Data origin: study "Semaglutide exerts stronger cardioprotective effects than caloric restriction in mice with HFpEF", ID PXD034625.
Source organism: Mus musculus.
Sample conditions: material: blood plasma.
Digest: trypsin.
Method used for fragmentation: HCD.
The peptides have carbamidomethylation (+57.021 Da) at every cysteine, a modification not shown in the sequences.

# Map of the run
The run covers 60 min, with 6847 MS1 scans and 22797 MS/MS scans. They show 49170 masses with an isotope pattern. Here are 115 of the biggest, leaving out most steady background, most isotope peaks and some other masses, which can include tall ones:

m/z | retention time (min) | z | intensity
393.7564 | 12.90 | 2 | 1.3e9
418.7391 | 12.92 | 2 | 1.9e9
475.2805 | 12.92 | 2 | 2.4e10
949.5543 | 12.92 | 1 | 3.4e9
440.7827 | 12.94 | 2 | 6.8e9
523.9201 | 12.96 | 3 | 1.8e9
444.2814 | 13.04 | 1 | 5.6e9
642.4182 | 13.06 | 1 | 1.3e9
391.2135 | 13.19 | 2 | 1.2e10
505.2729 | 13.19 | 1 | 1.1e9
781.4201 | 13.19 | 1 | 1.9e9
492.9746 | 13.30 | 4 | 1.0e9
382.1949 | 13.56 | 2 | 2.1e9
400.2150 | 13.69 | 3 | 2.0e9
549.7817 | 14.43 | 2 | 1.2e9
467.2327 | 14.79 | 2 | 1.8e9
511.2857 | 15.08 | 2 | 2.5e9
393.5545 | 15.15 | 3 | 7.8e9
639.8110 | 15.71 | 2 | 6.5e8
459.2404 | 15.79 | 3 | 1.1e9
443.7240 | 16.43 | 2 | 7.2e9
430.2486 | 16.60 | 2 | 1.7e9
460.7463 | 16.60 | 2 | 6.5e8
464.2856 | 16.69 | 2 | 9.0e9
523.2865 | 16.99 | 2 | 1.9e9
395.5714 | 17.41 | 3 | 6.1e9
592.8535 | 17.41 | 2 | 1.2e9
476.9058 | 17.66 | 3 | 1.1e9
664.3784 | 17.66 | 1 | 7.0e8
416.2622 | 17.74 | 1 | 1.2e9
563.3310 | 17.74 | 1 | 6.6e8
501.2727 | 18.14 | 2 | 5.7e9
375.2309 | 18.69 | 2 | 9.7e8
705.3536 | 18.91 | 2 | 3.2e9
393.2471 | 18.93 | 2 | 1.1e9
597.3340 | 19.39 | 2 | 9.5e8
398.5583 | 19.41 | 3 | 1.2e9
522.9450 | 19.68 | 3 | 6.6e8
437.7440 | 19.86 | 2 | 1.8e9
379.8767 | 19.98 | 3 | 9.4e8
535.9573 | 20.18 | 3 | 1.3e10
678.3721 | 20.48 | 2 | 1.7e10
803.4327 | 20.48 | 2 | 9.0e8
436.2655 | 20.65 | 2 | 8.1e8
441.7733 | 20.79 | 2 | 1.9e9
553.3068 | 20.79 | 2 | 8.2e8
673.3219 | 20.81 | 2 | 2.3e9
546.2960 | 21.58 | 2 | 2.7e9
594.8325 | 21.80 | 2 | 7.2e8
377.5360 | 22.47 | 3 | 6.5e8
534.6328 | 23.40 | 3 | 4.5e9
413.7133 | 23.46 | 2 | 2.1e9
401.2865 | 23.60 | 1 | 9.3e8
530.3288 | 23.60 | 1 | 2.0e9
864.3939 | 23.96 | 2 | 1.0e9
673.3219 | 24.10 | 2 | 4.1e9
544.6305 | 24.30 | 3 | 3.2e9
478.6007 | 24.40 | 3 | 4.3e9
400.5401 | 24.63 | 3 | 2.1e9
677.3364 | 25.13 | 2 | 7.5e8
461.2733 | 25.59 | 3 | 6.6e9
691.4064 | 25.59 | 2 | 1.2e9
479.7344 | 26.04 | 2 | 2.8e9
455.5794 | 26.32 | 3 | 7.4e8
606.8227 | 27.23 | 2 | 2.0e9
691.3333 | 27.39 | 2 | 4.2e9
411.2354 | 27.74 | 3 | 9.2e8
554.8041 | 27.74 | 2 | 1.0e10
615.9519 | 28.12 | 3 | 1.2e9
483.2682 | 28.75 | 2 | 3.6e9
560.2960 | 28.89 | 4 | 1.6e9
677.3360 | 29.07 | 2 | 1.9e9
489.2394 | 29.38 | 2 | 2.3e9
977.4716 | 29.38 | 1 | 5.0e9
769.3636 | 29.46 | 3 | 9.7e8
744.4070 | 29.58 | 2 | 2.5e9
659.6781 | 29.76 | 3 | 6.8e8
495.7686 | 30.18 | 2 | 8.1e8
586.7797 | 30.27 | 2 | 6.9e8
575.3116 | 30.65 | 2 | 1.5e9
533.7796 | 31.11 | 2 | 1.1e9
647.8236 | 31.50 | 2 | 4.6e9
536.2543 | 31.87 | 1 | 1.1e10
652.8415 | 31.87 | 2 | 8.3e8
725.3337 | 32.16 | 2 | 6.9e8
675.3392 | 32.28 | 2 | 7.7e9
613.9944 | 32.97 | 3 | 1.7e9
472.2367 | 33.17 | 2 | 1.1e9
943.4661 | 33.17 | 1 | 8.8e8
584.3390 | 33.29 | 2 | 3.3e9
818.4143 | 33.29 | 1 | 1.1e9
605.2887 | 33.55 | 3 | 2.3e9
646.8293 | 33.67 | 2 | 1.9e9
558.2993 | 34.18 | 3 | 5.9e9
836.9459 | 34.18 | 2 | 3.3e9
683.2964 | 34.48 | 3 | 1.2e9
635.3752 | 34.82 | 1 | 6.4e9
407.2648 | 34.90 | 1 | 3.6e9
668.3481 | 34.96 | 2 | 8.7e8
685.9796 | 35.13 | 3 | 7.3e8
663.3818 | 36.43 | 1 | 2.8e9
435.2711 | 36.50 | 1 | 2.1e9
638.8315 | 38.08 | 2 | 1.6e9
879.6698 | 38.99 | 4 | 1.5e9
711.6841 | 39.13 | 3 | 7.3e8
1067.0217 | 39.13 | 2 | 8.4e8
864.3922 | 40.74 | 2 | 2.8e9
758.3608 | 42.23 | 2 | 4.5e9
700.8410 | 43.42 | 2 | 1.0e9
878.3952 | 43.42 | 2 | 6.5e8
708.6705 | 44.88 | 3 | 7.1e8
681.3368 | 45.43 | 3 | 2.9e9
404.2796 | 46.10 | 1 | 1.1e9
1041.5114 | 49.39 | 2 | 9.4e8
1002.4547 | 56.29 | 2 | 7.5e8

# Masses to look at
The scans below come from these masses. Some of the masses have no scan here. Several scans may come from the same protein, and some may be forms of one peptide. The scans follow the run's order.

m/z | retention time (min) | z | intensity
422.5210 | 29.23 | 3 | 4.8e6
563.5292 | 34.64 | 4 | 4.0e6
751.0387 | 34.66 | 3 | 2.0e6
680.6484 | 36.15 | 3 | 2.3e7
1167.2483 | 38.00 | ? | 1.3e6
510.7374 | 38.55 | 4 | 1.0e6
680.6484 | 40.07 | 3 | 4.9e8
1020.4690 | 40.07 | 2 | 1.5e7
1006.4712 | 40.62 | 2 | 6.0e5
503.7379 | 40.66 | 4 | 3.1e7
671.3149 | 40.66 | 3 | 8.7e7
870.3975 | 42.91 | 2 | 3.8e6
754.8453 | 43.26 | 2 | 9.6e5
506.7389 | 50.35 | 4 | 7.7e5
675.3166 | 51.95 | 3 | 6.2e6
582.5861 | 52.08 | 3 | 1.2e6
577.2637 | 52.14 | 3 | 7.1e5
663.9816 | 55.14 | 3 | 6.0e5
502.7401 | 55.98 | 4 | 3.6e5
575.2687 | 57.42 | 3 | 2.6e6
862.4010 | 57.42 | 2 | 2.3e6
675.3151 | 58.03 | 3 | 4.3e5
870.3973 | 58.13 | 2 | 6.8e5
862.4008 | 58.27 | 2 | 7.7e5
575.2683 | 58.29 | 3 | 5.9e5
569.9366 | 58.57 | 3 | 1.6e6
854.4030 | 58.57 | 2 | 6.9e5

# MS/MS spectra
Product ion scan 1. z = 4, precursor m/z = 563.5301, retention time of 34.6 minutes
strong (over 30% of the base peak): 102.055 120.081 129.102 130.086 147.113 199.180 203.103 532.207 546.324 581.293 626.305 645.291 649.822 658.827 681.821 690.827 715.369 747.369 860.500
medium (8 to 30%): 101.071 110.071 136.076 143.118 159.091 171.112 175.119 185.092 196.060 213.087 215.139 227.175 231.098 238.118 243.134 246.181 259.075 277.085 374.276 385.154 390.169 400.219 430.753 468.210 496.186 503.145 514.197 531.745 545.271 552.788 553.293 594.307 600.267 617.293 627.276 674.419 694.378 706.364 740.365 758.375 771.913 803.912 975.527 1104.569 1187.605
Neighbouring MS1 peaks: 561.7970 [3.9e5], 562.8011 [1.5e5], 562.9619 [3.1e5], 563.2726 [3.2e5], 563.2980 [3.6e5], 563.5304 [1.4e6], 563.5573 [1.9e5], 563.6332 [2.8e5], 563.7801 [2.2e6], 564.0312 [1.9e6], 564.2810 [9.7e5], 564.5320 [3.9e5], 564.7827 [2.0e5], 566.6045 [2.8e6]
Call: M(ox)GPTELLIEM(ox)EDWKGDKVK (99%)
Annotated peaks:
129.102 → y1-18
747.369 → y12^2
690.827 → y11^2
645.291 → b6
147.113 → y1
532.207 → b5
681.821 → y11-18^2
581.293 → b6-64
130.086 → y1-17
715.369 → y12-64^2
658.827 → y11-64^2
626.305 → y10^2
102.055 → Imm-E
546.324 → y5
203.103 → int. TE-28
199.180 → int. LL-28
860.500 → y7
758.375 → b7
231.098 → int. TE
674.419 → y6
627.276 → b6-18
594.307 → y10-64^2
215.139 → int. EL-28
514.197 → b5-18
246.181 → y2
243.134 → int. EL
1104.569 → y9
694.378 → b7-64
259.075 → int. EM(ox)-18
803.912 → y13^2
385.154 → b4-18
430.753 → y7^2
975.527 → y8
374.276 → y3
159.091 → Imm-W
277.085 → int. EM(ox)
227.175 → int. LL
468.210 → b5-64
740.365 → b7-18
553.293 → y9^2 iso1
238.118 → b3-64
400.219 → int. GDKV
552.788 → y9^2
1187.605 → y10-64
213.087 → int. TE-18
617.293 → a6
771.913 → y13-64^2
390.169 → int. IEM(ox)

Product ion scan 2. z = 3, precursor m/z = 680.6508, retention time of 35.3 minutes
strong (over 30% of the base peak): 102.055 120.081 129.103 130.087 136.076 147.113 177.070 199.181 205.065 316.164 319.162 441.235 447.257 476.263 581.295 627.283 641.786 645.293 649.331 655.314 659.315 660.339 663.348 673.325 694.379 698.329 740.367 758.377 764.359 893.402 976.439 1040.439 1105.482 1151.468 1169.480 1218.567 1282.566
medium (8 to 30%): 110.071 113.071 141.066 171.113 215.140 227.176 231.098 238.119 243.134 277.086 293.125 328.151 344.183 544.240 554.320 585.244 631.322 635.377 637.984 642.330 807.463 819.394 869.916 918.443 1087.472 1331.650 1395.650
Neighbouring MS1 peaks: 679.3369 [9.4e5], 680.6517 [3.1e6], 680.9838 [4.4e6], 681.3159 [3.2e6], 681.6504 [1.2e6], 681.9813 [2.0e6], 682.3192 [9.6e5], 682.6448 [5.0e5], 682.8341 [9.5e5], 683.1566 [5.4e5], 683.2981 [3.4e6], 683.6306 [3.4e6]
Compared with scan 1, the neutral mass is about 211.16 Da lighter. The peaks in common include scan 1's b6, b7 and y1. Moved by the same mass, divided by the ion's charge: that scan's y11^2 to 585.244 (y9^2 here), y12^2 to 641.786 (y10^2 here), y13^2 to 698.329 (y11^2 here).
Call: M(ox)GPTELLIEMEDW(diox)KGDK (70%) or M(ox)GPTELLIEM(diox)EDWKGDK (15%)
Same sequence; the site is what is uncertain.
Annotated peaks for the first candidate:
694.379 → b7-64
177.070 → a2
1169.480 → y9
129.103 → y1-18
147.113 → y1
205.065 → b2
319.162 → y3
581.295 → b6-64
447.257 → y4
1282.566 → y10
102.055 → Imm-E
1040.439 → y8
740.367 → b7-18
645.293 → b6
758.377 → b7
659.315 → prec-64^3
441.235 → int. PTEL
1151.468 → y9-18
641.786 → y10^2
130.087 → y1-17
627.283 → b6-18
698.329 → y11^2
328.151 → int. PTE
807.463 → b8-64
141.066 → b2-64
918.443 → y15^2
554.320 → int. PTELL
869.916 → y14^2
344.183 → int. TEL
585.244 → y9^2
238.119 → b3-64
819.394 → y13^2
1395.650 → y11

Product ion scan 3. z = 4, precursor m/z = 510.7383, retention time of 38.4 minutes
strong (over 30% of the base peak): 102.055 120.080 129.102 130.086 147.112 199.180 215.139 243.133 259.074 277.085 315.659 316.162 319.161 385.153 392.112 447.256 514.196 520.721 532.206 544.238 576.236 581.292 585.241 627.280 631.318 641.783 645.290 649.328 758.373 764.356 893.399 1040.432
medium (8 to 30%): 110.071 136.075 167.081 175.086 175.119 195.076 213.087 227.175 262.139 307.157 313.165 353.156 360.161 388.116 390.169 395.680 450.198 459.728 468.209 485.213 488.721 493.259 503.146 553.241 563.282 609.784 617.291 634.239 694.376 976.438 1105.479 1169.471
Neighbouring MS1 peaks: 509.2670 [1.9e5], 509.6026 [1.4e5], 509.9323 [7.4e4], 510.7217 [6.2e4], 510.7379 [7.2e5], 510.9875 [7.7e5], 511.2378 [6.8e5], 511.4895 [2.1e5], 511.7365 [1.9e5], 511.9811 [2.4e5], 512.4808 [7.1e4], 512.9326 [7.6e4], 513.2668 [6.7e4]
Against scan 1, this peptide measures about 211.17 Da lighter. Shared peaks include that scan's b5, b6, b7 and y1. Moved by the same mass, divided by the ion's charge: that scan's y10^2 to 520.721 (y8^2 here), y11^2 to 585.241 (y9^2 here), y12^2 to 641.783 (y10^2 here).
Call: M(ox)GPTELLIEMEDW(diox)KGDK (75%) or M(ox)GPTELLIEM(diox)EDWKGDK (10%)
Same sequence; the site is what is uncertain.
Annotated peaks for the first candidate:
129.102 → y1-18
645.290 → b6
532.206 → b5
576.236 → y9-18^2
319.161 → y3
147.112 → y1
102.055 → Imm-E
641.783 → y10^2
581.292 → b6-64
130.086 → y1-17
447.256 → y4
585.241 → y9^2
385.153 → b4-18
627.280 → b6-18
514.196 → b5-18
520.721 → y8^2
1040.432 → y8
758.373 → b7
1169.471 → y9
468.209 → b5-64
617.291 → a6
694.376 → b7-64
262.139 → y2

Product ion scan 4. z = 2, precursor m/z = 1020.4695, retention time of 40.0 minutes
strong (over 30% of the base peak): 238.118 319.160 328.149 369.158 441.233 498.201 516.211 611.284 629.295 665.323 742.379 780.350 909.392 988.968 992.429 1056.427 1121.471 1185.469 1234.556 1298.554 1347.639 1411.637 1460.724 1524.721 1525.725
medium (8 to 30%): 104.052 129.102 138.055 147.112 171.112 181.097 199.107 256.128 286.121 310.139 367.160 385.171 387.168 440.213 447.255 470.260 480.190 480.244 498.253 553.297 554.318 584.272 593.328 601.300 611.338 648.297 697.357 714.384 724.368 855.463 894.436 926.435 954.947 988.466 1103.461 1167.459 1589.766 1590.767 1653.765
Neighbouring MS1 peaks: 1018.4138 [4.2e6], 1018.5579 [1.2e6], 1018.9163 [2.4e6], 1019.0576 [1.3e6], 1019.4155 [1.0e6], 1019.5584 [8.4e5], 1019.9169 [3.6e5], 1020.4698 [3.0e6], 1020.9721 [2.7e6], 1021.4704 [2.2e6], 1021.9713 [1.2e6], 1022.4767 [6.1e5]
Call: MGPTELLIEM(ox)EDW(diox)KGDK (90%)
Annotated peaks:
1298.554 → y10
1185.469 → y9
1234.556 → y10-64
1121.471 → y9-64
1411.637 → y11
1347.639 → y11-64
742.379 → b7
629.295 → b6
498.201 → b5-18
328.149 → int. PTE
319.160 → y3
665.323 → y5
238.118 → int. GPT-18
441.233 → int. PTEL
1056.427 → y8
1525.725 → y12 iso1
611.284 → b6-18
1524.721 → y12
516.211 → b5
1460.724 → y12-64
992.429 → y8-64
988.968 → prec-64^2 iso1
909.392 → y7
369.158 → b4-18
780.350 → y6
171.112 → int. PT-28
181.097 → int. PT-18
385.171 → int. GPTE
926.435 → y15^2
1167.459 → y9-18
256.128 → int. GPT
724.368 → b7-18
648.297 → y5-17
447.255 → y4
310.139 → int. PTE-18
129.102 → y1-18
199.107 → int. PT
601.300 → a6
147.112 → y1
554.318 → int. PTELL
286.121 → b3
954.947 → y16^2
988.466 → prec-64^2
714.384 → a7
855.463 → b8
387.168 → b4
894.436 → y15-64^2
1653.765 → y13
1590.767 → y13-64 iso1
1589.766 → y13-64
104.052 → Imm-M

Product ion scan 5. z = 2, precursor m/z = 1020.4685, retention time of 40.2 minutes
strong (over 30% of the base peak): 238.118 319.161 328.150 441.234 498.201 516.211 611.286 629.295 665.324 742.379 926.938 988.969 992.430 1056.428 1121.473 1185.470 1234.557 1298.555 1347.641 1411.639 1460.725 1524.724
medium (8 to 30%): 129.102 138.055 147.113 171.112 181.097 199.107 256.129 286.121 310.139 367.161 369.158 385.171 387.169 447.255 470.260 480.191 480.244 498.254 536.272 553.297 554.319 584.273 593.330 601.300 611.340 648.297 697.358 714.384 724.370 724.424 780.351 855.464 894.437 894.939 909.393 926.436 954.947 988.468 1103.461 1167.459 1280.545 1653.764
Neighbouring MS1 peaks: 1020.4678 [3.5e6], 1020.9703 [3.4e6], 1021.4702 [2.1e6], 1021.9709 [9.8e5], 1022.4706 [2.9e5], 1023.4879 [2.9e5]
The same precursor as scan 4 and at about the same time. The peaks in common include that scan's y8, y9, y10, y11, y12, y13, y15^2 and y16^2.
Call: MGPTELLIEM(ox)EDW(diox)KGDK (90%)
Annotated peaks:
1298.555 → y10
1185.470 → y9
1234.557 → y10-64
1121.473 → y9-64
1411.639 → y11
1347.641 → y11-64
629.295 → b6
498.201 → b5-18
742.379 → b7
665.324 → y5
319.161 → y3
1056.428 → y8
328.150 → int. PTE
1524.724 → y12
516.211 → b5
441.234 → int. PTEL
611.286 → b6-18
992.430 → y8-64
238.118 → int. GPT-18
1460.725 → y12-64
988.969 → prec-64^2 iso1
926.938 → y15^2 iso1
369.158 → b4-18
171.112 → int. PT-28
724.370 → b7-18
780.351 → y6
926.436 → y15^2
909.393 → y7
988.468 → prec-64^2
1167.459 → y9-18
447.255 → y4
385.171 → int. GPTE
310.139 → int. PTE-18
181.097 → int. PT-18
256.129 → int. GPT
199.107 → int. PT
648.297 → y5-17
554.319 → int. PTELL
714.384 → a7
286.121 → b3
129.102 → y1-18
601.300 → a6
147.113 → y1
855.464 → b8
954.947 → y16^2
894.939 → y15-64^2 iso1
1653.764 → y13
894.437 → y15-64^2
1280.545 → y10-18
387.169 → b4

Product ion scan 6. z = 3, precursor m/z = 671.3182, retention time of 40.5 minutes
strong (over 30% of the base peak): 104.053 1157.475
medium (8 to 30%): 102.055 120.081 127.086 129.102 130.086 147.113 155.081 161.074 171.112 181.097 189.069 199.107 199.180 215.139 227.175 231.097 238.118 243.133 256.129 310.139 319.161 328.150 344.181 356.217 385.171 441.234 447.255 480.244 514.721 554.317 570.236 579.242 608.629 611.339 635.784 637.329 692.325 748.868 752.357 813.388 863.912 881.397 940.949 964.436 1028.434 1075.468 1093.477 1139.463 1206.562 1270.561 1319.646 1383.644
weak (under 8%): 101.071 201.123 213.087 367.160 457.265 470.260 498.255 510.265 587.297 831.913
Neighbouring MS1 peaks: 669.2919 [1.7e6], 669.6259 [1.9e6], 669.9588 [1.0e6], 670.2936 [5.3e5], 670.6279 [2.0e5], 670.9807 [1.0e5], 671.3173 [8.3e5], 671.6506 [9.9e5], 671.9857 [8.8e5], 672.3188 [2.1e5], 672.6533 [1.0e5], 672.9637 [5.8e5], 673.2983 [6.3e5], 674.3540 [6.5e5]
Against scan 5, the neutral mass is about 27.99 Da lighter. The peaks in common include that scan's y1, y3 and y4. Moved by the same mass: scan 5's y5 to 637.329, y6 to 752.357, y7 to 881.397, y8 to 1028.434, y9 to 1157.475.
Call: MGPTELLIEM(ox)EDW(kyn)KGDK (90%)
Annotated peaks:
104.053 → Imm-M
1157.475 → y9
1270.561 → y10
319.161 → y3
129.102 → y1-18
1093.477 → y9-64
147.113 → y1
171.112 → int. PT-28
881.397 → y7
127.086 → int. GP-28
102.055 → Imm-E
1206.562 → y10-64
1028.434 → y8
243.133 → int. EL
189.069 → b2
328.150 → int. PTE
637.329 → y5
752.357 → y6
441.234 → int. PTEL
344.181 → int. TEL
1383.644 → y11
554.317 → int. PTELL
231.097 → int. TE
199.107 → int. PT
748.868 → y12^2
199.180 → int. LL-28
692.325 → y11^2
227.175 → int. LL
863.912 → y14^2
155.081 → int. GP
238.118 → int. GPT-18
964.436 → y8-64
635.784 → y10^2
608.629 → y15^3
130.086 → y1-17
256.129 → int. GPT
447.255 → y4
161.074 → a2
570.236 → y9-18^2
940.949 → y16^2
813.388 → y13^2
1139.463 → y9-18
356.217 → int. ELL
310.139 → int. PTE-18
215.139 → int. EL-28
579.242 → y9^2
385.171 → int. GPTE
181.097 → int. PT-18
1319.646 → y11-64
514.721 → y8^2
213.087 → int. TE-18
457.265 → int. TELL
831.913 → y14-64^2

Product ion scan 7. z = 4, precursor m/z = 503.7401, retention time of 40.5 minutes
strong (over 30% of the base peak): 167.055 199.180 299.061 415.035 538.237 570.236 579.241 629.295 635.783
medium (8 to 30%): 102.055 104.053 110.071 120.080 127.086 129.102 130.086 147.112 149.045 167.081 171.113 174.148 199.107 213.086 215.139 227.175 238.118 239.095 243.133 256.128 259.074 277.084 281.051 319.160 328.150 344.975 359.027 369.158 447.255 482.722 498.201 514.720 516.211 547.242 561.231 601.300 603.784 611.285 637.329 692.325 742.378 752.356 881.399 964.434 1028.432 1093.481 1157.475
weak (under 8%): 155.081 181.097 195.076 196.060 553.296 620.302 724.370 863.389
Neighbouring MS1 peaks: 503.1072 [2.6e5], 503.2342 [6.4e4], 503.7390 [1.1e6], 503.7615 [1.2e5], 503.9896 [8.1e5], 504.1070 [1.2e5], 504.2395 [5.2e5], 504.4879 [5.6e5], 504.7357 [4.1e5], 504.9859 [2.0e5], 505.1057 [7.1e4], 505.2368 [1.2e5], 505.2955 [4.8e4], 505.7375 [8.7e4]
Same neutral mass as scan 6, in a different charge state and at about the same time. Recurring here: that scan's y6, y7, y8, y8^2, y9, y9^2, y10^2 and y11^2.
Call: MGPTELLIEM(ox)EDW(kyn)KGDK (90%)
Annotated peaks:
570.236 → y9-18^2
635.783 → y10^2
579.241 → y9^2
199.180 → int. LL-28
629.295 → b6
881.399 → y7
129.102 → y1-18
516.211 → b5
102.055 → Imm-E
215.139 → int. EL-28
319.160 → y3
514.720 → y8^2
147.112 → y1
104.053 → Imm-M
243.133 → int. EL
498.201 → b5-18
603.784 → y10-64^2
1157.475 → y9
611.285 → b6-18
752.356 → y6
964.434 → y8-64
259.074 → int. EM(ox)-18
447.255 → y4
1028.432 → y8
238.118 → int. GPT-18
227.175 → int. LL
482.722 → y8-64^2
130.086 → y1-17
637.329 → y5
692.325 → y11^2
547.242 → y9-64^2
369.158 → b4-18
1093.481 → y9-64
328.150 → int. PTE
601.300 → a6
199.107 → int. PT
127.086 → int. GP-28
171.113 → int. PT-28
277.084 → int. EM(ox)
256.128 → int. GPT
742.378 → b7
620.302 → y5-17
181.097 → int. PT-18
724.370 → b7-18
155.081 → int. GP
863.389 → y7-18

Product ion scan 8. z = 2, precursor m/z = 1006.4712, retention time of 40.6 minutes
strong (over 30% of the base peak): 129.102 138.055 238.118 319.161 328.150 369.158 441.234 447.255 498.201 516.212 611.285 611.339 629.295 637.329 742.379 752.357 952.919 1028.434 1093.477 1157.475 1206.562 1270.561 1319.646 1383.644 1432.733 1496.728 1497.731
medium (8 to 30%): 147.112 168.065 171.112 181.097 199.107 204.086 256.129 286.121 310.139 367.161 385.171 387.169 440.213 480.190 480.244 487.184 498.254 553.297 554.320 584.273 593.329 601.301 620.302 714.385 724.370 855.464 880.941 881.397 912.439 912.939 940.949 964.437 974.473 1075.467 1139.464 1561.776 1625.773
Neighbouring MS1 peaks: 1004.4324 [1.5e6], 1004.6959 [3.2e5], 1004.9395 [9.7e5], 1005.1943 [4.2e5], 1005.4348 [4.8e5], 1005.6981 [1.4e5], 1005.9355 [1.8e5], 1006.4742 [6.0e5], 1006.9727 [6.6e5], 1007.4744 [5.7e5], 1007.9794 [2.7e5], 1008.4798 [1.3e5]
Same neutral mass as scan 7, at another charge and at about the same time. The peaks in common include scan 7's y1, y3, y4, y5, y6, y7, y8 and y9.
Call: MGPTELLIEM(ox)EDW(kyn)KGDK (90%)
Annotated peaks:
1270.561 → y10
1157.475 → y9
1383.644 → y11
1206.562 → y10-64
1319.646 → y11-64
1093.477 → y9-64
319.161 → y3
742.379 → b7
637.329 → y5
629.295 → b6
238.118 → int. GPT-18
328.150 → int. PTE
1028.434 → y8
498.201 → b5-18
441.234 → int. PTEL
1497.731 → y12 iso1
1496.728 → y12
611.285 → b6-18
447.255 → y4
516.212 → b5
369.158 → b4-18
1432.733 → y12-64
129.102 → y1-18
752.357 → y6
199.107 → int. PT
147.112 → y1
171.112 → int. PT-28
256.129 → int. GPT
964.437 → y8-64
912.939 → y15^2 iso1
310.139 → int. PTE-18
881.397 → y7
385.171 → int. GPTE
724.370 → b7-18
286.121 → b3
181.097 → int. PT-18
1139.464 → y9-18
554.320 → int. PTELL
620.302 → y5-17
601.301 → a6
714.385 → a7
1625.773 → y13
855.464 → b8
912.439 → y15^2
940.949 → y16^2
387.169 → b4
1561.776 → y13-64
974.473 → prec-64^2

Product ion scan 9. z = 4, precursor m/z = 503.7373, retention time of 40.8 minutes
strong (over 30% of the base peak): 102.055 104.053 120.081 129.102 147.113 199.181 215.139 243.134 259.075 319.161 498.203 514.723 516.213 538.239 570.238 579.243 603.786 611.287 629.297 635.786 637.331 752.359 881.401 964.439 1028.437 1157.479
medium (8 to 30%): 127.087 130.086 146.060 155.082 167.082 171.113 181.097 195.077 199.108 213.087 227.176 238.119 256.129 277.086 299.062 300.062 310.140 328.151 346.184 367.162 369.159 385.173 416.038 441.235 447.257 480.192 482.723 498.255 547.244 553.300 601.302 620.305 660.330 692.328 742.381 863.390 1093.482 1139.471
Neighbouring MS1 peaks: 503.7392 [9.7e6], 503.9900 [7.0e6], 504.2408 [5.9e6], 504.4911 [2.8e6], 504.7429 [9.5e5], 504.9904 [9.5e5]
Same neutral mass as scan 8, at another charge and at about the same time. The peaks in common include scan 8's y1, y3, y4, y5, y6, y7, y8 and y9.
Call: MGPTELLIEM(ox)EDW(kyn)KGDK (90%)
Annotated peaks:
570.238 → y9-18^2
635.786 → y10^2
579.243 → y9^2
629.297 → b6
199.181 → int. LL-28
881.401 → y7
215.139 → int. EL-28
516.213 → b5
514.723 → y8^2
319.161 → y3
147.113 → y1
603.786 → y10-64^2
498.203 → b5-18
104.053 → Imm-M
243.134 → int. EL
129.102 → y1-18
1028.437 → y8
102.055 → Imm-E
611.287 → b6-18
752.359 → y6
1157.479 → y9
637.331 → y5
964.439 → y8-64
259.075 → int. EM(ox)-18
238.119 → int. GPT-18
447.257 → y4
692.328 → y11^2
547.244 → y9-64^2
482.723 → y8-64^2
227.176 → int. LL
369.159 → b4-18
1093.482 → y9-64
130.086 → y1-17
328.151 → int. PTE
277.086 → int. EM(ox)
181.097 → int. PT-18
256.129 → int. GPT
742.381 → b7
863.390 → y7-18
127.087 → int. GP-28
441.235 → int. PTEL
385.173 → int. GPTE
155.082 → int. GP
199.108 → int. PT
171.113 → int. PT-28
601.302 → a6
620.305 → y5-17
310.140 → int. PTE-18
1139.471 → y9-18
660.330 → y11-64^2

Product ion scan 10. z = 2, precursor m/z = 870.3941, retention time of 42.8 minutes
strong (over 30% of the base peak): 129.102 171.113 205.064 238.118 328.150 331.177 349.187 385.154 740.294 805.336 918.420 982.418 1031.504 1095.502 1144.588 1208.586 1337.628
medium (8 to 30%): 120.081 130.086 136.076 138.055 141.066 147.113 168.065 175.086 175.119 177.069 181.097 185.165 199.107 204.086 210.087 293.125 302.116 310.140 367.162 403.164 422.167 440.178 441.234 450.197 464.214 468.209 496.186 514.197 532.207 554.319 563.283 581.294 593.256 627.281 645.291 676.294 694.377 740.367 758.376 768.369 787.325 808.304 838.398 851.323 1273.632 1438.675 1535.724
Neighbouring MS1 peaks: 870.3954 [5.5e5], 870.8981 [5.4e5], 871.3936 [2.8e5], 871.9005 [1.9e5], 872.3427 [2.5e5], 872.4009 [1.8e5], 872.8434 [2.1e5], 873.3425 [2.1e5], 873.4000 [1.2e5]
Relative to scan 1, the neutral mass is about 511.32 Da lighter. The peaks in common include scan 1's b5, b6, b7 and y1.
Call: M(ox)GPTELLIEMEDW(diox)K (60%) or M(ox)GPTELLIEM(diox)EDWK (30%)
Same sequence; the site is what is uncertain.
Annotated peaks for the first candidate:
982.418 → y7
1095.502 → y8
1208.586 → y9
205.064 → b2
740.294 → y5
385.154 → b4-18
238.118 → b3-64
1337.628 → y10
328.150 → int. PTE
129.102 → y1-18
171.113 → int. PT-28
147.113 → y1
532.207 → b5
441.234 → int. PTEL
514.197 → b5-18
581.294 → b6-64
177.069 → a2
645.291 → b6
758.376 → b7
694.377 → b7-64
199.107 → int. PT
468.209 → b5-64
310.140 → int. PTE-18
627.281 → b6-18
1438.675 → y11
130.086 → y1-17
838.398 → prec-64^2
851.323 → y6-18
768.369 → y12^2
181.097 → int. PT-18
302.116 → b3
403.164 → b4
554.319 → int. PTELL
740.367 → b7-18
141.066 → b2-64
1535.724 → y12

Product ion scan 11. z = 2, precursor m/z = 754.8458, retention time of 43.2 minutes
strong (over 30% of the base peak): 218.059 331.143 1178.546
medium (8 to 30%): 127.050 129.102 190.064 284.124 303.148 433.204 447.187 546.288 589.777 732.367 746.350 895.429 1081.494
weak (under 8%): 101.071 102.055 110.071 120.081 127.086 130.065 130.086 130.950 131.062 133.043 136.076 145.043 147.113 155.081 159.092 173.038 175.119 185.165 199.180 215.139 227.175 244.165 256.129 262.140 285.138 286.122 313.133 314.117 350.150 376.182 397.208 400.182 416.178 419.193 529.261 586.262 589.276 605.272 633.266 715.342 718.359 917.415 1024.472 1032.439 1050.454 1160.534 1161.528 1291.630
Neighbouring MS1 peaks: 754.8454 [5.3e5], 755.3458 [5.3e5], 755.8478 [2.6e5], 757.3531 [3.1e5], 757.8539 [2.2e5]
Call: CGLPGEYWLGNDK (99%)
Annotated peaks:
218.059 → b2
1178.546 → y10
331.143 → b3
546.288 → y5
433.204 → y4
589.777 → y10^2
303.148 → a3
732.367 → y6
1081.494 → y9
284.124 → int. PGE
895.429 → y7
190.064 → a2
746.350 → int. PGEYWL
447.187 → int. PGEY
129.102 → y1-18
147.113 → y1
133.043 → a1
633.266 → int. PGEYW
155.081 → int. PG
1161.528 → y10-17
136.076 → Imm-Y
130.086 → y1-17
1024.472 → y8
262.140 → y2
376.182 → y3
350.150 → int. YW
159.092 → Imm-W
1160.534 → y10-18
102.055 → Imm-E
400.182 → int. LGND
529.261 → y5-17
1291.630 → y11
127.086 → int. PG-28
715.342 → y6-17
313.133 → b3-18
397.208 → int. LPGE
416.178 → y4-17

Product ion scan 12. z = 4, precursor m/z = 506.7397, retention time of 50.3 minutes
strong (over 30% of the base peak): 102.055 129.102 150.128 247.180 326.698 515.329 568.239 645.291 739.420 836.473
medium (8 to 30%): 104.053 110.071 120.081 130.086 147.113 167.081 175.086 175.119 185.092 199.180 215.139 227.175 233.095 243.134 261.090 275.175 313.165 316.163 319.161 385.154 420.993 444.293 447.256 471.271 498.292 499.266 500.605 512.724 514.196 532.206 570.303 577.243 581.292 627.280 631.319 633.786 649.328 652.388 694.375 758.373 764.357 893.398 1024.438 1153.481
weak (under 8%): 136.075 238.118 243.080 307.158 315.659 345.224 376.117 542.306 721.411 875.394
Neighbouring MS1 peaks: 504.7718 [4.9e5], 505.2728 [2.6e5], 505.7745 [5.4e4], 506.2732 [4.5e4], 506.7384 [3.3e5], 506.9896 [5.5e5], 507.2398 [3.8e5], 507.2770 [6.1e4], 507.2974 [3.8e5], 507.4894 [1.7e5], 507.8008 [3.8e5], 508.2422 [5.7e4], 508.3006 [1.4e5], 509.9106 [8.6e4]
Compared with scan 6, this peptide measures about 12.00 Da heavier. The peaks in common include scan 6's y1, y3 and y4. Shifted by that mass: scan 6's y5 to 649.328, y6 to 764.357, y7 to 893.398.
Call: M(ox)GPTELLIEMEDW(ox)KGDK (99%)
Annotated peaks:
568.239 → y9-18^2
645.291 → b6
129.102 → y1-18
102.055 → Imm-E
532.206 → b5
147.113 → y1
316.163 → y5-18^2
1024.438 → y8
631.319 → y5-18
893.398 → y7
764.357 → y6
319.161 → y3
514.196 → b5-18
104.053 → Imm-M
581.292 → b6-64
130.086 → y1-17
1153.481 → y9
447.256 → y4
512.724 → y8^2
627.280 → b6-18
633.786 → y10^2
577.243 → y9^2
385.154 → b4-18
694.375 → b7-64
758.373 → b7
649.328 → y5
875.394 → y7-18
376.117 → int. MED
238.118 → b3-64

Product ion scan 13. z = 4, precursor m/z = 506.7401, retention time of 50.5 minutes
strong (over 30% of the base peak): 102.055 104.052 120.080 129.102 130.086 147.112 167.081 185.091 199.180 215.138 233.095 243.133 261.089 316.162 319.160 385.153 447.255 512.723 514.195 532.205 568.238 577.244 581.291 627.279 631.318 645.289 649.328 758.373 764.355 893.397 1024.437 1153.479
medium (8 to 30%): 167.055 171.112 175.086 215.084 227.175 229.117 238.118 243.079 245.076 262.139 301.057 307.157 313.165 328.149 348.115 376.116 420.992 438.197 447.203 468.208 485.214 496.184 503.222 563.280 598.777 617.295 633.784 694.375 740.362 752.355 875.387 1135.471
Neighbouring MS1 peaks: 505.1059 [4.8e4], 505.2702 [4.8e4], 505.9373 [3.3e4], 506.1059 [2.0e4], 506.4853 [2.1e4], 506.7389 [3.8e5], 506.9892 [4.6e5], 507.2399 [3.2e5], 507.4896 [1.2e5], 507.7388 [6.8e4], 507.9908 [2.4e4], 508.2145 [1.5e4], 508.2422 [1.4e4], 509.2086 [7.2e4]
The same precursor as scan 12 and at about the same time. Recurring here: that scan's y5, y6, y7, y8, y8^2, y9, y9^2 and y10^2.
Call: M(ox)GPTELLIEMEDW(ox)KGDK (99%)
Annotated peaks:
645.289 → b6
129.102 → y1-18
568.238 → y9-18^2
631.318 → y5-18
1024.437 → y8
243.133 → int. EL
215.138 → int. EL-28
102.055 → Imm-E
147.112 → y1
316.162 → y5-18^2
893.397 → y7
532.205 → b5
199.180 → int. LL-28
764.355 → y6
233.095 → int. EM-28
1153.479 → y9
104.052 → Imm-M
319.160 → y3
581.291 → b6-64
627.279 → b6-18
512.723 → y8^2
649.328 → y5
447.255 → y4
130.086 → y1-17
514.195 → b5-18
758.373 → b7
261.089 → int. EM
577.244 → y9^2
385.153 → b4-18
694.375 → b7-64
633.784 → y10^2
227.175 → int. LL
438.197 → y7-18^2
243.079 → int. EM-18
376.116 → int. MED
875.387 → y7-18
238.118 → b3-64
328.149 → int. PTE
468.208 → b5-64
245.076 → int. ED
740.362 → b7-18
617.295 → a6
503.222 → int. DW(ox)KG
447.203 → y7^2
1135.471 → y9-18
262.139 → y2

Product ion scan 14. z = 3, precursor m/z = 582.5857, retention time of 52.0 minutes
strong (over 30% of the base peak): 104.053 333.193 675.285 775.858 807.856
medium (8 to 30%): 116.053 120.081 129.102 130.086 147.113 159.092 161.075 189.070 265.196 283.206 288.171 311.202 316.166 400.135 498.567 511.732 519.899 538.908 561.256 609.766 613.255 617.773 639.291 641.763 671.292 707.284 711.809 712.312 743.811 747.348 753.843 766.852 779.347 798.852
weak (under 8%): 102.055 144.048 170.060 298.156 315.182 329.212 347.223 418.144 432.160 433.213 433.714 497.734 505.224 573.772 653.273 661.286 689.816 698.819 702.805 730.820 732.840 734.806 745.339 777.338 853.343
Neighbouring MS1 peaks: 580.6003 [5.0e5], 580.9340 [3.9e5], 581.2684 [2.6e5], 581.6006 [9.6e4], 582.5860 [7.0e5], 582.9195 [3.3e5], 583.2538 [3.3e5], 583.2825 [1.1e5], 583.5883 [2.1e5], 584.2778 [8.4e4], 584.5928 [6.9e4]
Call: MGPTELLIEM(ox)EDWK with a calcium ion in place of two protons (+37.947 Da) (unlocalised) (40%) or something else (60%)
Annotated peaks:
104.053 → Imm-M
333.193 → y2
775.858 → y13-64^2
807.856 → y13^2
147.113 → y1
129.102 → y1-18
130.086 → y1-17
159.092 → Imm-W
747.348 → y12-64^2
161.075 → a2
798.852 → y13-18^2
316.166 → y2-17
779.347 → y12^2
519.899 → y12^3
538.908 → y13^3
561.256 → prec-64^3
189.070 → b2
671.292 → y10-18^2
730.820 → y11^2
698.819 → y11-64^2
315.182 → y2-18
102.055 → Imm-E

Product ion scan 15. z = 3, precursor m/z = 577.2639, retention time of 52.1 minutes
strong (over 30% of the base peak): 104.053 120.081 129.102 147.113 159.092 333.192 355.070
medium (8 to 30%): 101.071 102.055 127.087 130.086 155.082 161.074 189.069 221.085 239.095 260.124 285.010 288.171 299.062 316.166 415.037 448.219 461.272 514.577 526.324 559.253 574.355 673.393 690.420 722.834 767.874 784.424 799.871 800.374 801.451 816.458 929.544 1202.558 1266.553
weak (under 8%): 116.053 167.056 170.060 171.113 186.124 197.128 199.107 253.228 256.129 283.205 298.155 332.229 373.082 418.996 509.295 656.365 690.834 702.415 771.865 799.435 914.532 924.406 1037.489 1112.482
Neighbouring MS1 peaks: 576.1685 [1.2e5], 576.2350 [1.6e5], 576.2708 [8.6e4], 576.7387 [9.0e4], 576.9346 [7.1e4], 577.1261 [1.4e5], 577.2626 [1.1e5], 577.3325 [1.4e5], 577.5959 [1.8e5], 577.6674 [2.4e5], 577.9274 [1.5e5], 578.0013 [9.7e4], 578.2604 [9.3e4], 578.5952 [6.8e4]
Call: MGPTELLIEM(ox)EDWK plus a sodium ion in place of a proton (+21.982 Da), site not determined (40%) or something else (60%)
Annotated peaks:
104.053 → Imm-M
333.192 → y2
147.113 → y1
159.092 → Imm-W
129.102 → y1-18
130.086 → y1-17
800.374 → y13^2 iso1
799.871 → y13^2
767.874 → y13-64^2
559.253 → y4-18
189.069 → b2
161.074 → a2
316.166 → y2-17
722.834 → y11^2
448.219 → y3
102.055 → Imm-E
514.577 → y12^3
256.129 → int. GPT
690.834 → y11-64^2
1037.489 → y8-64
924.406 → y7-64

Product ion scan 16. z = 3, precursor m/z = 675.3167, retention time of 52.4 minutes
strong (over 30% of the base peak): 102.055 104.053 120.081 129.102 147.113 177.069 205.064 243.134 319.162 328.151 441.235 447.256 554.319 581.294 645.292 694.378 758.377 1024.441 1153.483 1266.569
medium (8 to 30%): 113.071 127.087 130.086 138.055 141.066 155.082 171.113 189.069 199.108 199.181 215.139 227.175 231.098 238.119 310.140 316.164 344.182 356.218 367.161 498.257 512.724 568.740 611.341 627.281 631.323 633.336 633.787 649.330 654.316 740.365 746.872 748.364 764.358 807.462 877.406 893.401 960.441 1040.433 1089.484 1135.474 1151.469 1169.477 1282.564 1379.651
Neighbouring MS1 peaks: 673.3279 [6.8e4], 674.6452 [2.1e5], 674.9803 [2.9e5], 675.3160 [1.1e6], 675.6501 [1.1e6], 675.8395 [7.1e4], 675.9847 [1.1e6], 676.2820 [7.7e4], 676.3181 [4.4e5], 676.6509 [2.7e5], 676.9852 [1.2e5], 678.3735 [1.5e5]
Same neutral mass as scan 12, in a different charge state, but 2 min later. A modification may sit on another residue here, which would move the fragments between the two sites. Recurring here: that scan's b7, y1, y3, y4, y8, y8^2, y9 and y10^2.
Call: M(ox)GPTELLIEM(ox)EDWKGDK (95%)
Annotated peaks:
104.053 → Imm-M
1153.483 → y9
694.378 → b7-64
129.102 → y1-18
1024.441 → y8
319.162 → y3
102.055 → Imm-E
177.069 → a2
147.113 → y1
447.256 → y4
1266.569 → y10
441.235 → int. PTEL
243.134 → int. EL
328.151 → int. PTE
581.294 → b6-64
554.319 → int. PTELL
645.292 → b6
758.377 → b7
205.064 → b2
130.086 → y1-17
199.181 → int. LL-28
227.175 → int. LL
1135.474 → y9-18
1089.484 → y9-64
740.365 → b7-18
171.113 → int. PT-28
199.108 → int. PT
344.182 → int. TEL
215.139 → int. EL-28
512.724 → y8^2
231.098 → int. TE
633.336 → y5
310.140 → int. PTE-18
877.406 → y7
238.119 → b3-64
141.066 → b2-64
627.281 → b6-18
127.087 → int. GP-28
155.082 → int. GP
356.218 → int. ELL
807.462 → b8-64
633.787 → y10^2
960.441 → y8-64
746.872 → y12^2
748.364 → y6
1379.651 → y11

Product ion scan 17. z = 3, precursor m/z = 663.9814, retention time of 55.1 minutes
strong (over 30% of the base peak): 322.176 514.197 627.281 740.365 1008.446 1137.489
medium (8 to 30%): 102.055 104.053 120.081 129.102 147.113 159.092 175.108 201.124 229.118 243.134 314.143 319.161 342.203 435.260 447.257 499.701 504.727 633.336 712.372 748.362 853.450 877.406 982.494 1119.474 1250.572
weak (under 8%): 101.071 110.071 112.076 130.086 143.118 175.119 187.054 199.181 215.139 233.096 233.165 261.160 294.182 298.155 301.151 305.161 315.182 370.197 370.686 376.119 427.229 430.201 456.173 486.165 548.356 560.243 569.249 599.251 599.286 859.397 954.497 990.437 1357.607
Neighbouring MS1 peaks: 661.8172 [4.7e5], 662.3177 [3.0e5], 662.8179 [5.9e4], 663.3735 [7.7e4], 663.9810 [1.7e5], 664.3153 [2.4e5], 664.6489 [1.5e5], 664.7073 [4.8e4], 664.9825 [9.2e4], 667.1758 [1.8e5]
Call: M(ox)GPT(-h2o)ELLIEMEDWKGDK (45%) or M(ox)GPTE(-h2o)LLIEMEDWKGDK (35%) or something else (20%)
Same sequence; the site is what is uncertain.
Annotated peaks for the first candidate:
740.365 → b7
627.281 → b6
1137.489 → y9
1008.446 → y8
514.197 → b5
877.406 → y7
129.102 → y1-18
853.450 → b8
748.362 → y6
633.336 → y5
102.055 → Imm-E
104.053 → Imm-M
712.372 → a7
319.161 → y3
147.113 → y1
1250.572 → y10
982.494 → b9
159.092 → Imm-W
504.727 → y8^2
447.257 → y4
243.134 → int. EL
1119.474 → y9-18
215.139 → int. EL-28
859.397 → y7-18
187.054 → b2-18
560.243 → y9-18^2
130.086 → y1-17
990.437 → y8-18
599.286 → a6
376.119 → int. MED
301.151 → y3-18
569.249 → y9^2
1357.607 → b12
430.201 → y7-18^2
954.497 → a9
315.182 → int. WK

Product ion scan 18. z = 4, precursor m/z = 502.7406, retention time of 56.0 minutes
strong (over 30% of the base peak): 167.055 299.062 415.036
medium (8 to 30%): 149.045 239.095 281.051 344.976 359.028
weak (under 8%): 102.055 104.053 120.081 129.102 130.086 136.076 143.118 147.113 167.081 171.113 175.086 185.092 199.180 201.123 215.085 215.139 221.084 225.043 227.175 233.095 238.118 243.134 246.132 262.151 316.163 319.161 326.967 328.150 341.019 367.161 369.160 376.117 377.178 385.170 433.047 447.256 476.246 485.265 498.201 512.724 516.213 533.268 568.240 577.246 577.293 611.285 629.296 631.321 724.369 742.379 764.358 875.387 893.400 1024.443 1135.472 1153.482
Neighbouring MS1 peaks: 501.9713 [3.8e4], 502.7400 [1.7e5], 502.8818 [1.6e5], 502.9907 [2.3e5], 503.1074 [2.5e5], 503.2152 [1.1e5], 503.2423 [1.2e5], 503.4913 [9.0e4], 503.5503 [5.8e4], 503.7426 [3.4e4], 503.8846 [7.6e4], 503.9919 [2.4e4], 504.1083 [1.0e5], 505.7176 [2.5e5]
Against scan 16, this peptide measures about 15.99 Da lighter. Recurring here: scan 16's y1, y3, y4, y8, y8^2 and y9. Moved by the same mass: that scan's b6 to 629.296, b7 to 742.379.
Call: MGPTELLIEMEDW(ox)KGDK (90%)
Annotated peaks:
102.055 → Imm-E
631.321 → y5-18
104.053 → Imm-M
568.240 → y9-18^2
316.163 → y5-18^2
319.161 → y3
1024.443 → y8
447.256 → y4
129.102 → y1-18
147.113 → y1
893.400 → y7
1153.482 → y9
611.285 → b6-18
764.358 → y6
577.246 → y9^2
130.086 → y1-17
516.213 → b5
498.201 → b5-18
512.724 → y8^2
629.296 → b6
742.379 → b7
875.387 → y7-18
1135.472 → y9-18
369.160 → b4-18
724.369 → b7-18

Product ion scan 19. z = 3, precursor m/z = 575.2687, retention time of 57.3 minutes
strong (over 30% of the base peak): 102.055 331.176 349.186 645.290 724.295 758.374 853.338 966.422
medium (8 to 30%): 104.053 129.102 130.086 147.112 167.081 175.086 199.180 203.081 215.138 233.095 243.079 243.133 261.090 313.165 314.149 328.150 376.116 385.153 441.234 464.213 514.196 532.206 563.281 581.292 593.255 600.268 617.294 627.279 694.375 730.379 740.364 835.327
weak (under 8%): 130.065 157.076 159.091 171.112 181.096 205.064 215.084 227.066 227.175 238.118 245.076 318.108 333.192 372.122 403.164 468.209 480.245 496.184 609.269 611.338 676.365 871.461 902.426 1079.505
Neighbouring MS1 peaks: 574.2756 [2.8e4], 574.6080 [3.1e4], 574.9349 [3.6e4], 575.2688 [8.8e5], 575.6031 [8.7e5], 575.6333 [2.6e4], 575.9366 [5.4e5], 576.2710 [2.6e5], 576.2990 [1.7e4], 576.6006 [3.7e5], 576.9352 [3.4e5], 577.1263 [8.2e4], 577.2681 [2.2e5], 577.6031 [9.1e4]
Compared with scan 16, this peptide measures about 300.14 Da lighter. Shared peaks include that scan's b2, b6, b7 and y1. Shifted by that mass: scan 16's y8 to 724.295 (y5 here), y9 to 853.338 (y6 here), y10 to 966.422 (y7 here), y11 to 1079.505 (y8 here).
Call: M(ox)GPTELLIEMEDW(ox)K (98%)
Annotated peaks:
331.176 → y2-18
853.338 → y6
645.290 → b6
724.295 → y5
758.374 → b7
349.186 → y2
102.055 → Imm-E
966.422 → y7
532.206 → b5
694.375 → b7-64
581.292 → b6-64
835.327 → y6-18
627.279 → b6-18
104.053 → Imm-M
593.255 → y4
243.133 → int. EL
464.213 → y3
147.112 → y1
740.364 → b7-18
215.138 → int. EL-28
514.196 → b5-18
376.116 → int. MED
199.180 → int. LL-28
385.153 → b4-18
129.102 → y1-18
233.095 → int. EM-28
261.090 → int. EM
730.379 → a7
441.234 → int. PTEL
243.079 → int. EM-18
617.294 → a6
130.086 → y1-17
328.150 → int. PTE
227.175 → int. LL
238.118 → b3-64
245.076 → int. ED
468.209 → b5-64
318.108 → int. DW(ox)
403.164 → b4
871.461 → b8
159.091 → Imm-W
205.064 → b2
1079.505 → y8
227.066 → int. ED-18

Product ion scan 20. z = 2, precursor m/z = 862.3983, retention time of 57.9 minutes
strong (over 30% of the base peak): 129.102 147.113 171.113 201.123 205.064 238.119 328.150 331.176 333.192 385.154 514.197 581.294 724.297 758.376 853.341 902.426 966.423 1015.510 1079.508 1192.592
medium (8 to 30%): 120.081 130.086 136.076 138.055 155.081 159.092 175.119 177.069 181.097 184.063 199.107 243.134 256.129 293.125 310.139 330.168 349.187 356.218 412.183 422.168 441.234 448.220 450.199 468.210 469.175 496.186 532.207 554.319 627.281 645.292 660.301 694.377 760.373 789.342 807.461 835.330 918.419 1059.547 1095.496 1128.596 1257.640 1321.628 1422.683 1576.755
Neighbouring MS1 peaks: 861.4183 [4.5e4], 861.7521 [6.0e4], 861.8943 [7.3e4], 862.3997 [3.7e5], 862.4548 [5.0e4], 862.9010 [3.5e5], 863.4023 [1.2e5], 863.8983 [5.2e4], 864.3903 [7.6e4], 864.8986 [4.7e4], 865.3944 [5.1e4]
Same neutral mass as scan 19, in a different charge state. A modification may sit on another residue here, which would move the fragments between the two sites. The peaks in common include that scan's b5, b6, b7, y1, y5, y6, y7 and y8.
Call: M(ox)GPTELLIEM(ox)EDWK (99%)
Annotated peaks:
1079.508 → y8
966.423 → y7
147.113 → y1
853.341 → y6
1192.592 → y9
333.192 → y2
205.064 → b2
385.154 → b4-18
129.102 → y1-18
724.297 → y5
171.113 → int. PT-28
902.426 → y7-64
581.294 → b6-64
514.197 → b5-18
1015.510 → y8-64
328.150 → int. PTE
238.119 → b3-64
758.376 → b7
1321.628 → y10
1128.596 → y9-64
199.107 → int. PT
441.234 → int. PTEL
645.292 → b6
177.069 → a2
310.139 → int. PTE-18
554.319 → int. PTELL
130.086 → y1-17
181.097 → int. PT-18
448.220 → y3
789.342 → y6-64
1422.683 → y11
694.377 → b7-64
532.207 → b5
468.210 → b5-64
256.129 → int. GPT
660.301 → y5-64
155.081 → int. GP
807.461 → b8-64
835.330 → y6-18
760.373 → y12^2
159.092 → Imm-W
1257.640 → y10-64
243.134 → int. EL
1576.755 → y13
627.281 → b6-18
356.218 → int. ELL

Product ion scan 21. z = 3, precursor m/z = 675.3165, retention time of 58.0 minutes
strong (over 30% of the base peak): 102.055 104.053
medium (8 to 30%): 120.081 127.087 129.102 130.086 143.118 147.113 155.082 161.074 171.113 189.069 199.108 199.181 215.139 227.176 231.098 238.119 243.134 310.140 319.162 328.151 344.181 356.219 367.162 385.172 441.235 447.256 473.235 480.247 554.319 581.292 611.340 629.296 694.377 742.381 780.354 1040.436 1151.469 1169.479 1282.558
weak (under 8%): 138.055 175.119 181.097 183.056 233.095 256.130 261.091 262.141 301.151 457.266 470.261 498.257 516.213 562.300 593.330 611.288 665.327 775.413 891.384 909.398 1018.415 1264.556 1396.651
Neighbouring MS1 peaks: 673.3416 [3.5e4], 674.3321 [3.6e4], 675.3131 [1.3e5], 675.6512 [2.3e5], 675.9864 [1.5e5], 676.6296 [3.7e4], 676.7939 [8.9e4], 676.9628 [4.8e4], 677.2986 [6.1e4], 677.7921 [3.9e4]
Compared with scan 5, this peptide measures about 15.99 Da lighter. The peaks in common include scan 5's b6, b7, y1, y3, y4, y5, y6 and y7. Shifted by that mass: scan 5's y8 to 1040.436, y9 to 1169.479, y10 to 1282.558.
Call: MGPTELLIEMEDW(diox)KGDK (90%)
Annotated peaks:
104.053 → Imm-M
102.055 → Imm-E
447.256 → y4
171.113 → int. PT-28
1169.479 → y9
129.102 → y1-18
319.162 → y3
147.113 → y1
441.235 → int. PTEL
328.151 → int. PTE
189.069 → b2
554.319 → int. PTELL
243.134 → int. EL
629.296 → b6
199.181 → int. LL-28
127.087 → int. GP-28
1151.469 → y9-18
161.074 → a2
238.119 → int. GPT-18
310.140 → int. PTE-18
155.082 → int. GP
199.108 → int. PT
227.176 → int. LL
215.139 → int. EL-28
344.181 → int. TEL
231.098 → int. TE
742.381 → b7
385.172 → int. GPTE
1282.558 → y10
1040.436 → y8
130.086 → y1-17
356.219 → int. ELL
780.354 → y6
665.327 → y5
611.288 → b6-18
256.130 → int. GPT
891.384 → y7-18
301.151 → y3-18
261.091 → int. EM
516.213 → b5
262.141 → y2
909.398 → y7
457.266 → int. TELL
1264.556 → y10-18
181.097 → int. PT-18
233.095 → int. EM-28

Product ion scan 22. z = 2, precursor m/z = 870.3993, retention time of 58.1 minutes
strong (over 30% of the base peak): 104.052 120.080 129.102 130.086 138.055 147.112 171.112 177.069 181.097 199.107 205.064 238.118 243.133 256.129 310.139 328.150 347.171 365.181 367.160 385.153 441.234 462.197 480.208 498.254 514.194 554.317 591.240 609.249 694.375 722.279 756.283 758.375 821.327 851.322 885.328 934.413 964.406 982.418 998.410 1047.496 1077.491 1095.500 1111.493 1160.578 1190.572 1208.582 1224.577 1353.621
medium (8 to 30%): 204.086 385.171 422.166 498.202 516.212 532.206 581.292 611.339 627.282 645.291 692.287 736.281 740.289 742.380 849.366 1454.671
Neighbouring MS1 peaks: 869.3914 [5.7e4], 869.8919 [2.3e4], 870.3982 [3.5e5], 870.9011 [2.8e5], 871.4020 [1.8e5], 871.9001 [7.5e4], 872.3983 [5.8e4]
Relative to scan 19, the neutral mass is about 16.00 Da heavier. The peaks in common include that scan's b2, b5, b6, b7 and y1. Moved by the same mass: scan 19's y2 to 365.181, y3 to 480.208, y4 to 609.249, y5 to 740.289, y7 to 982.418.
Call: M(ox)GPTELLIEMEDW(diox)K (85%) or MGPTELLIEM(ox)EDW(diox)K (5%)
Same sequence; the site is what is uncertain.
Annotated peaks for the first candidate:
328.150 → int. PTE
347.171 → y2-18
147.112 → y1
964.406 → y7-18
851.322 → y6-18
1077.491 → y8-18
238.118 → b3-64
365.181 → y2
441.234 → int. PTEL
1190.572 → y9-18
1095.500 → y8
205.064 → b2
722.279 → y5-18
310.139 → int. PTE-18
982.418 → y7
514.194 → b5-18
177.069 → a2
129.102 → y1-18
462.197 → y3-18
554.317 → int. PTELL
609.249 → y4
591.240 → y4-18
104.052 → Imm-M
130.086 → y1-17
758.375 → b7
256.129 → int. GPT
480.208 → y3
385.153 → b4-18
694.375 → b7-64
1208.582 → y9
645.291 → b6
532.206 → b5
740.289 → y5
627.282 → b6-18
385.171 → int. GPTE
581.292 → b6-64

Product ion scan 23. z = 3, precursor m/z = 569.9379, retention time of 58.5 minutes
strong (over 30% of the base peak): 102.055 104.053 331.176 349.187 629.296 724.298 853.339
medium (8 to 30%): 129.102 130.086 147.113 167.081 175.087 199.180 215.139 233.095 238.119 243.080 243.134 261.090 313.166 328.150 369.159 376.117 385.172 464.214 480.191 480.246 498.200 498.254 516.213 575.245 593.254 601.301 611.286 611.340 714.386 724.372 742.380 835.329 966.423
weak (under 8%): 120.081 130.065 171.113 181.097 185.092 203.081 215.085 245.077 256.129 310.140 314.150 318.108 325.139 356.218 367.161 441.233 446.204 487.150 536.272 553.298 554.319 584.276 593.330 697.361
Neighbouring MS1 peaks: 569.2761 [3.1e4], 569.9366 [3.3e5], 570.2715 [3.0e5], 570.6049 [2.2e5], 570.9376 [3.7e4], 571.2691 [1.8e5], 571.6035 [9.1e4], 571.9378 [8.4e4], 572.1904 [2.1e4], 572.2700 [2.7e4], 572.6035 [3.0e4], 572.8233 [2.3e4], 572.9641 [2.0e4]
Against scan 20, the neutral mass is about 15.99 Da lighter. Shared peaks include scan 20's y1, y5, y6 and y7. Moved by the same mass: that scan's b5 to 516.213, b6 to 629.296, b7 to 742.380.
Call: MGPTELLIEMEDW(ox)K (99%)
Annotated peaks:
331.176 → y2-18
853.339 → y6
724.298 → y5
104.053 → Imm-M
349.187 → y2
102.055 → Imm-E
629.296 → b6
742.380 → b7
966.423 → y7
147.113 → y1
464.214 → y3
611.286 → b6-18
593.254 → y4
835.329 → y6-18
243.134 → int. EL
516.213 → b5
129.102 → y1-18
215.139 → int. EL-28
498.200 → b5-18
238.119 → int. GPT-18
376.117 → int. MED
724.372 → b7-18
328.150 → int. PTE
261.090 → int. EM
243.080 → int. EM-18
575.245 → y4-18
385.172 → int. GPTE
714.386 → a7
601.301 → a6
233.095 → int. EM-28
369.159 → b4-18
130.086 → y1-17
318.108 → int. DW(ox)
441.233 → int. PTEL
256.129 → int. GPT
245.077 → int. ED
356.218 → int. ELL
310.140 → int. PTE-18
554.319 → int. PTELL
446.204 → y3-18

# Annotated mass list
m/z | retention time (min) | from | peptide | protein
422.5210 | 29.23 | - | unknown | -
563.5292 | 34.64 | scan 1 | M(ox)GPTELLIEM(ox)EDWKGDKVK | Fgb
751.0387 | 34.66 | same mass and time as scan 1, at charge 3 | M(ox)GPTELLIEM(ox)EDWKGDKVK | Fgb
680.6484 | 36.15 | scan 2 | M(ox)GPTELLIEMEDW(diox)KGDK (site uncertain) | Fgb
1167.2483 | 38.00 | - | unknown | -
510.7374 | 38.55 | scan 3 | M(ox)GPTELLIEMEDW(diox)KGDK (site uncertain) | Fgb
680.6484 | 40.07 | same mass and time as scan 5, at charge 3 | MGPTELLIEM(ox)EDW(diox)KGDK | Fgb
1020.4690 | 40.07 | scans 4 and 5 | MGPTELLIEM(ox)EDW(diox)KGDK | Fgb
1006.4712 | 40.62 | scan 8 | MGPTELLIEM(ox)EDW(kyn)KGDK | Fgb
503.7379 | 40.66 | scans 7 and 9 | MGPTELLIEM(ox)EDW(kyn)KGDK | Fgb
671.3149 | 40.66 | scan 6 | MGPTELLIEM(ox)EDW(kyn)KGDK | Fgb
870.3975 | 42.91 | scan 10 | M(ox)GPTELLIEMEDW(diox)K (site uncertain) | Fgb
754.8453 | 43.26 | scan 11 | CGLPGEYWLGNDK | Fgb
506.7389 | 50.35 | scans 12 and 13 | M(ox)GPTELLIEMEDW(ox)KGDK | Fgb
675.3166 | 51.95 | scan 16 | M(ox)GPTELLIEM(ox)EDWKGDK | Fgb
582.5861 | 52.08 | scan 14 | MGPTELLIEM(ox)EDWK plus a calcium ion in place of two protons (+37.947 Da), site not determined (only a guess) | Fgb, if the peptide is right
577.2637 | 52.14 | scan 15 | MGPTELLIEM(ox)EDWK plus a sodium ion in place of a proton (+21.982 Da), site not determined (only a guess) | Fgb, if the peptide is right
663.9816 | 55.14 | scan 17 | M(ox)GPT(-h2o)ELLIEMEDWKGDK (site uncertain) | Fgb
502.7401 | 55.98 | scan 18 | MGPTELLIEMEDW(ox)KGDK | Fgb
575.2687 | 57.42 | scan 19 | M(ox)GPTELLIEMEDW(ox)K | Fgb
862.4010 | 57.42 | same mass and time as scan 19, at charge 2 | M(ox)GPTELLIEMEDW(ox)K | Fgb
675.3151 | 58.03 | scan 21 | MGPTELLIEMEDW(diox)KGDK | Fgb
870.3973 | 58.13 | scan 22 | M(ox)GPTELLIEMEDW(diox)K (site uncertain) | Fgb
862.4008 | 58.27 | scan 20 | M(ox)GPTELLIEM(ox)EDWK | Fgb
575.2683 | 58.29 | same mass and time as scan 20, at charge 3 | M(ox)GPTELLIEM(ox)EDWK | Fgb
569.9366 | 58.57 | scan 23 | MGPTELLIEMEDW(ox)K | Fgb
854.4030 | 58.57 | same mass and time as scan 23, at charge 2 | MGPTELLIEMEDW(ox)K | Fgb

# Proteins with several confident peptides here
- Scans 1, 2, 3, 4, 5, 6, 7, 8, 9, 10, 11, 12, 13, 16, 17, 18, 19, 20, 21, 22 and 23: 4 peptides of Fibrinogen beta chain (Fgb, Q8K0E8). These scans cover residues 306-318 and 325-343 of its 481 residues. Scans 14 and 15 may belong here too.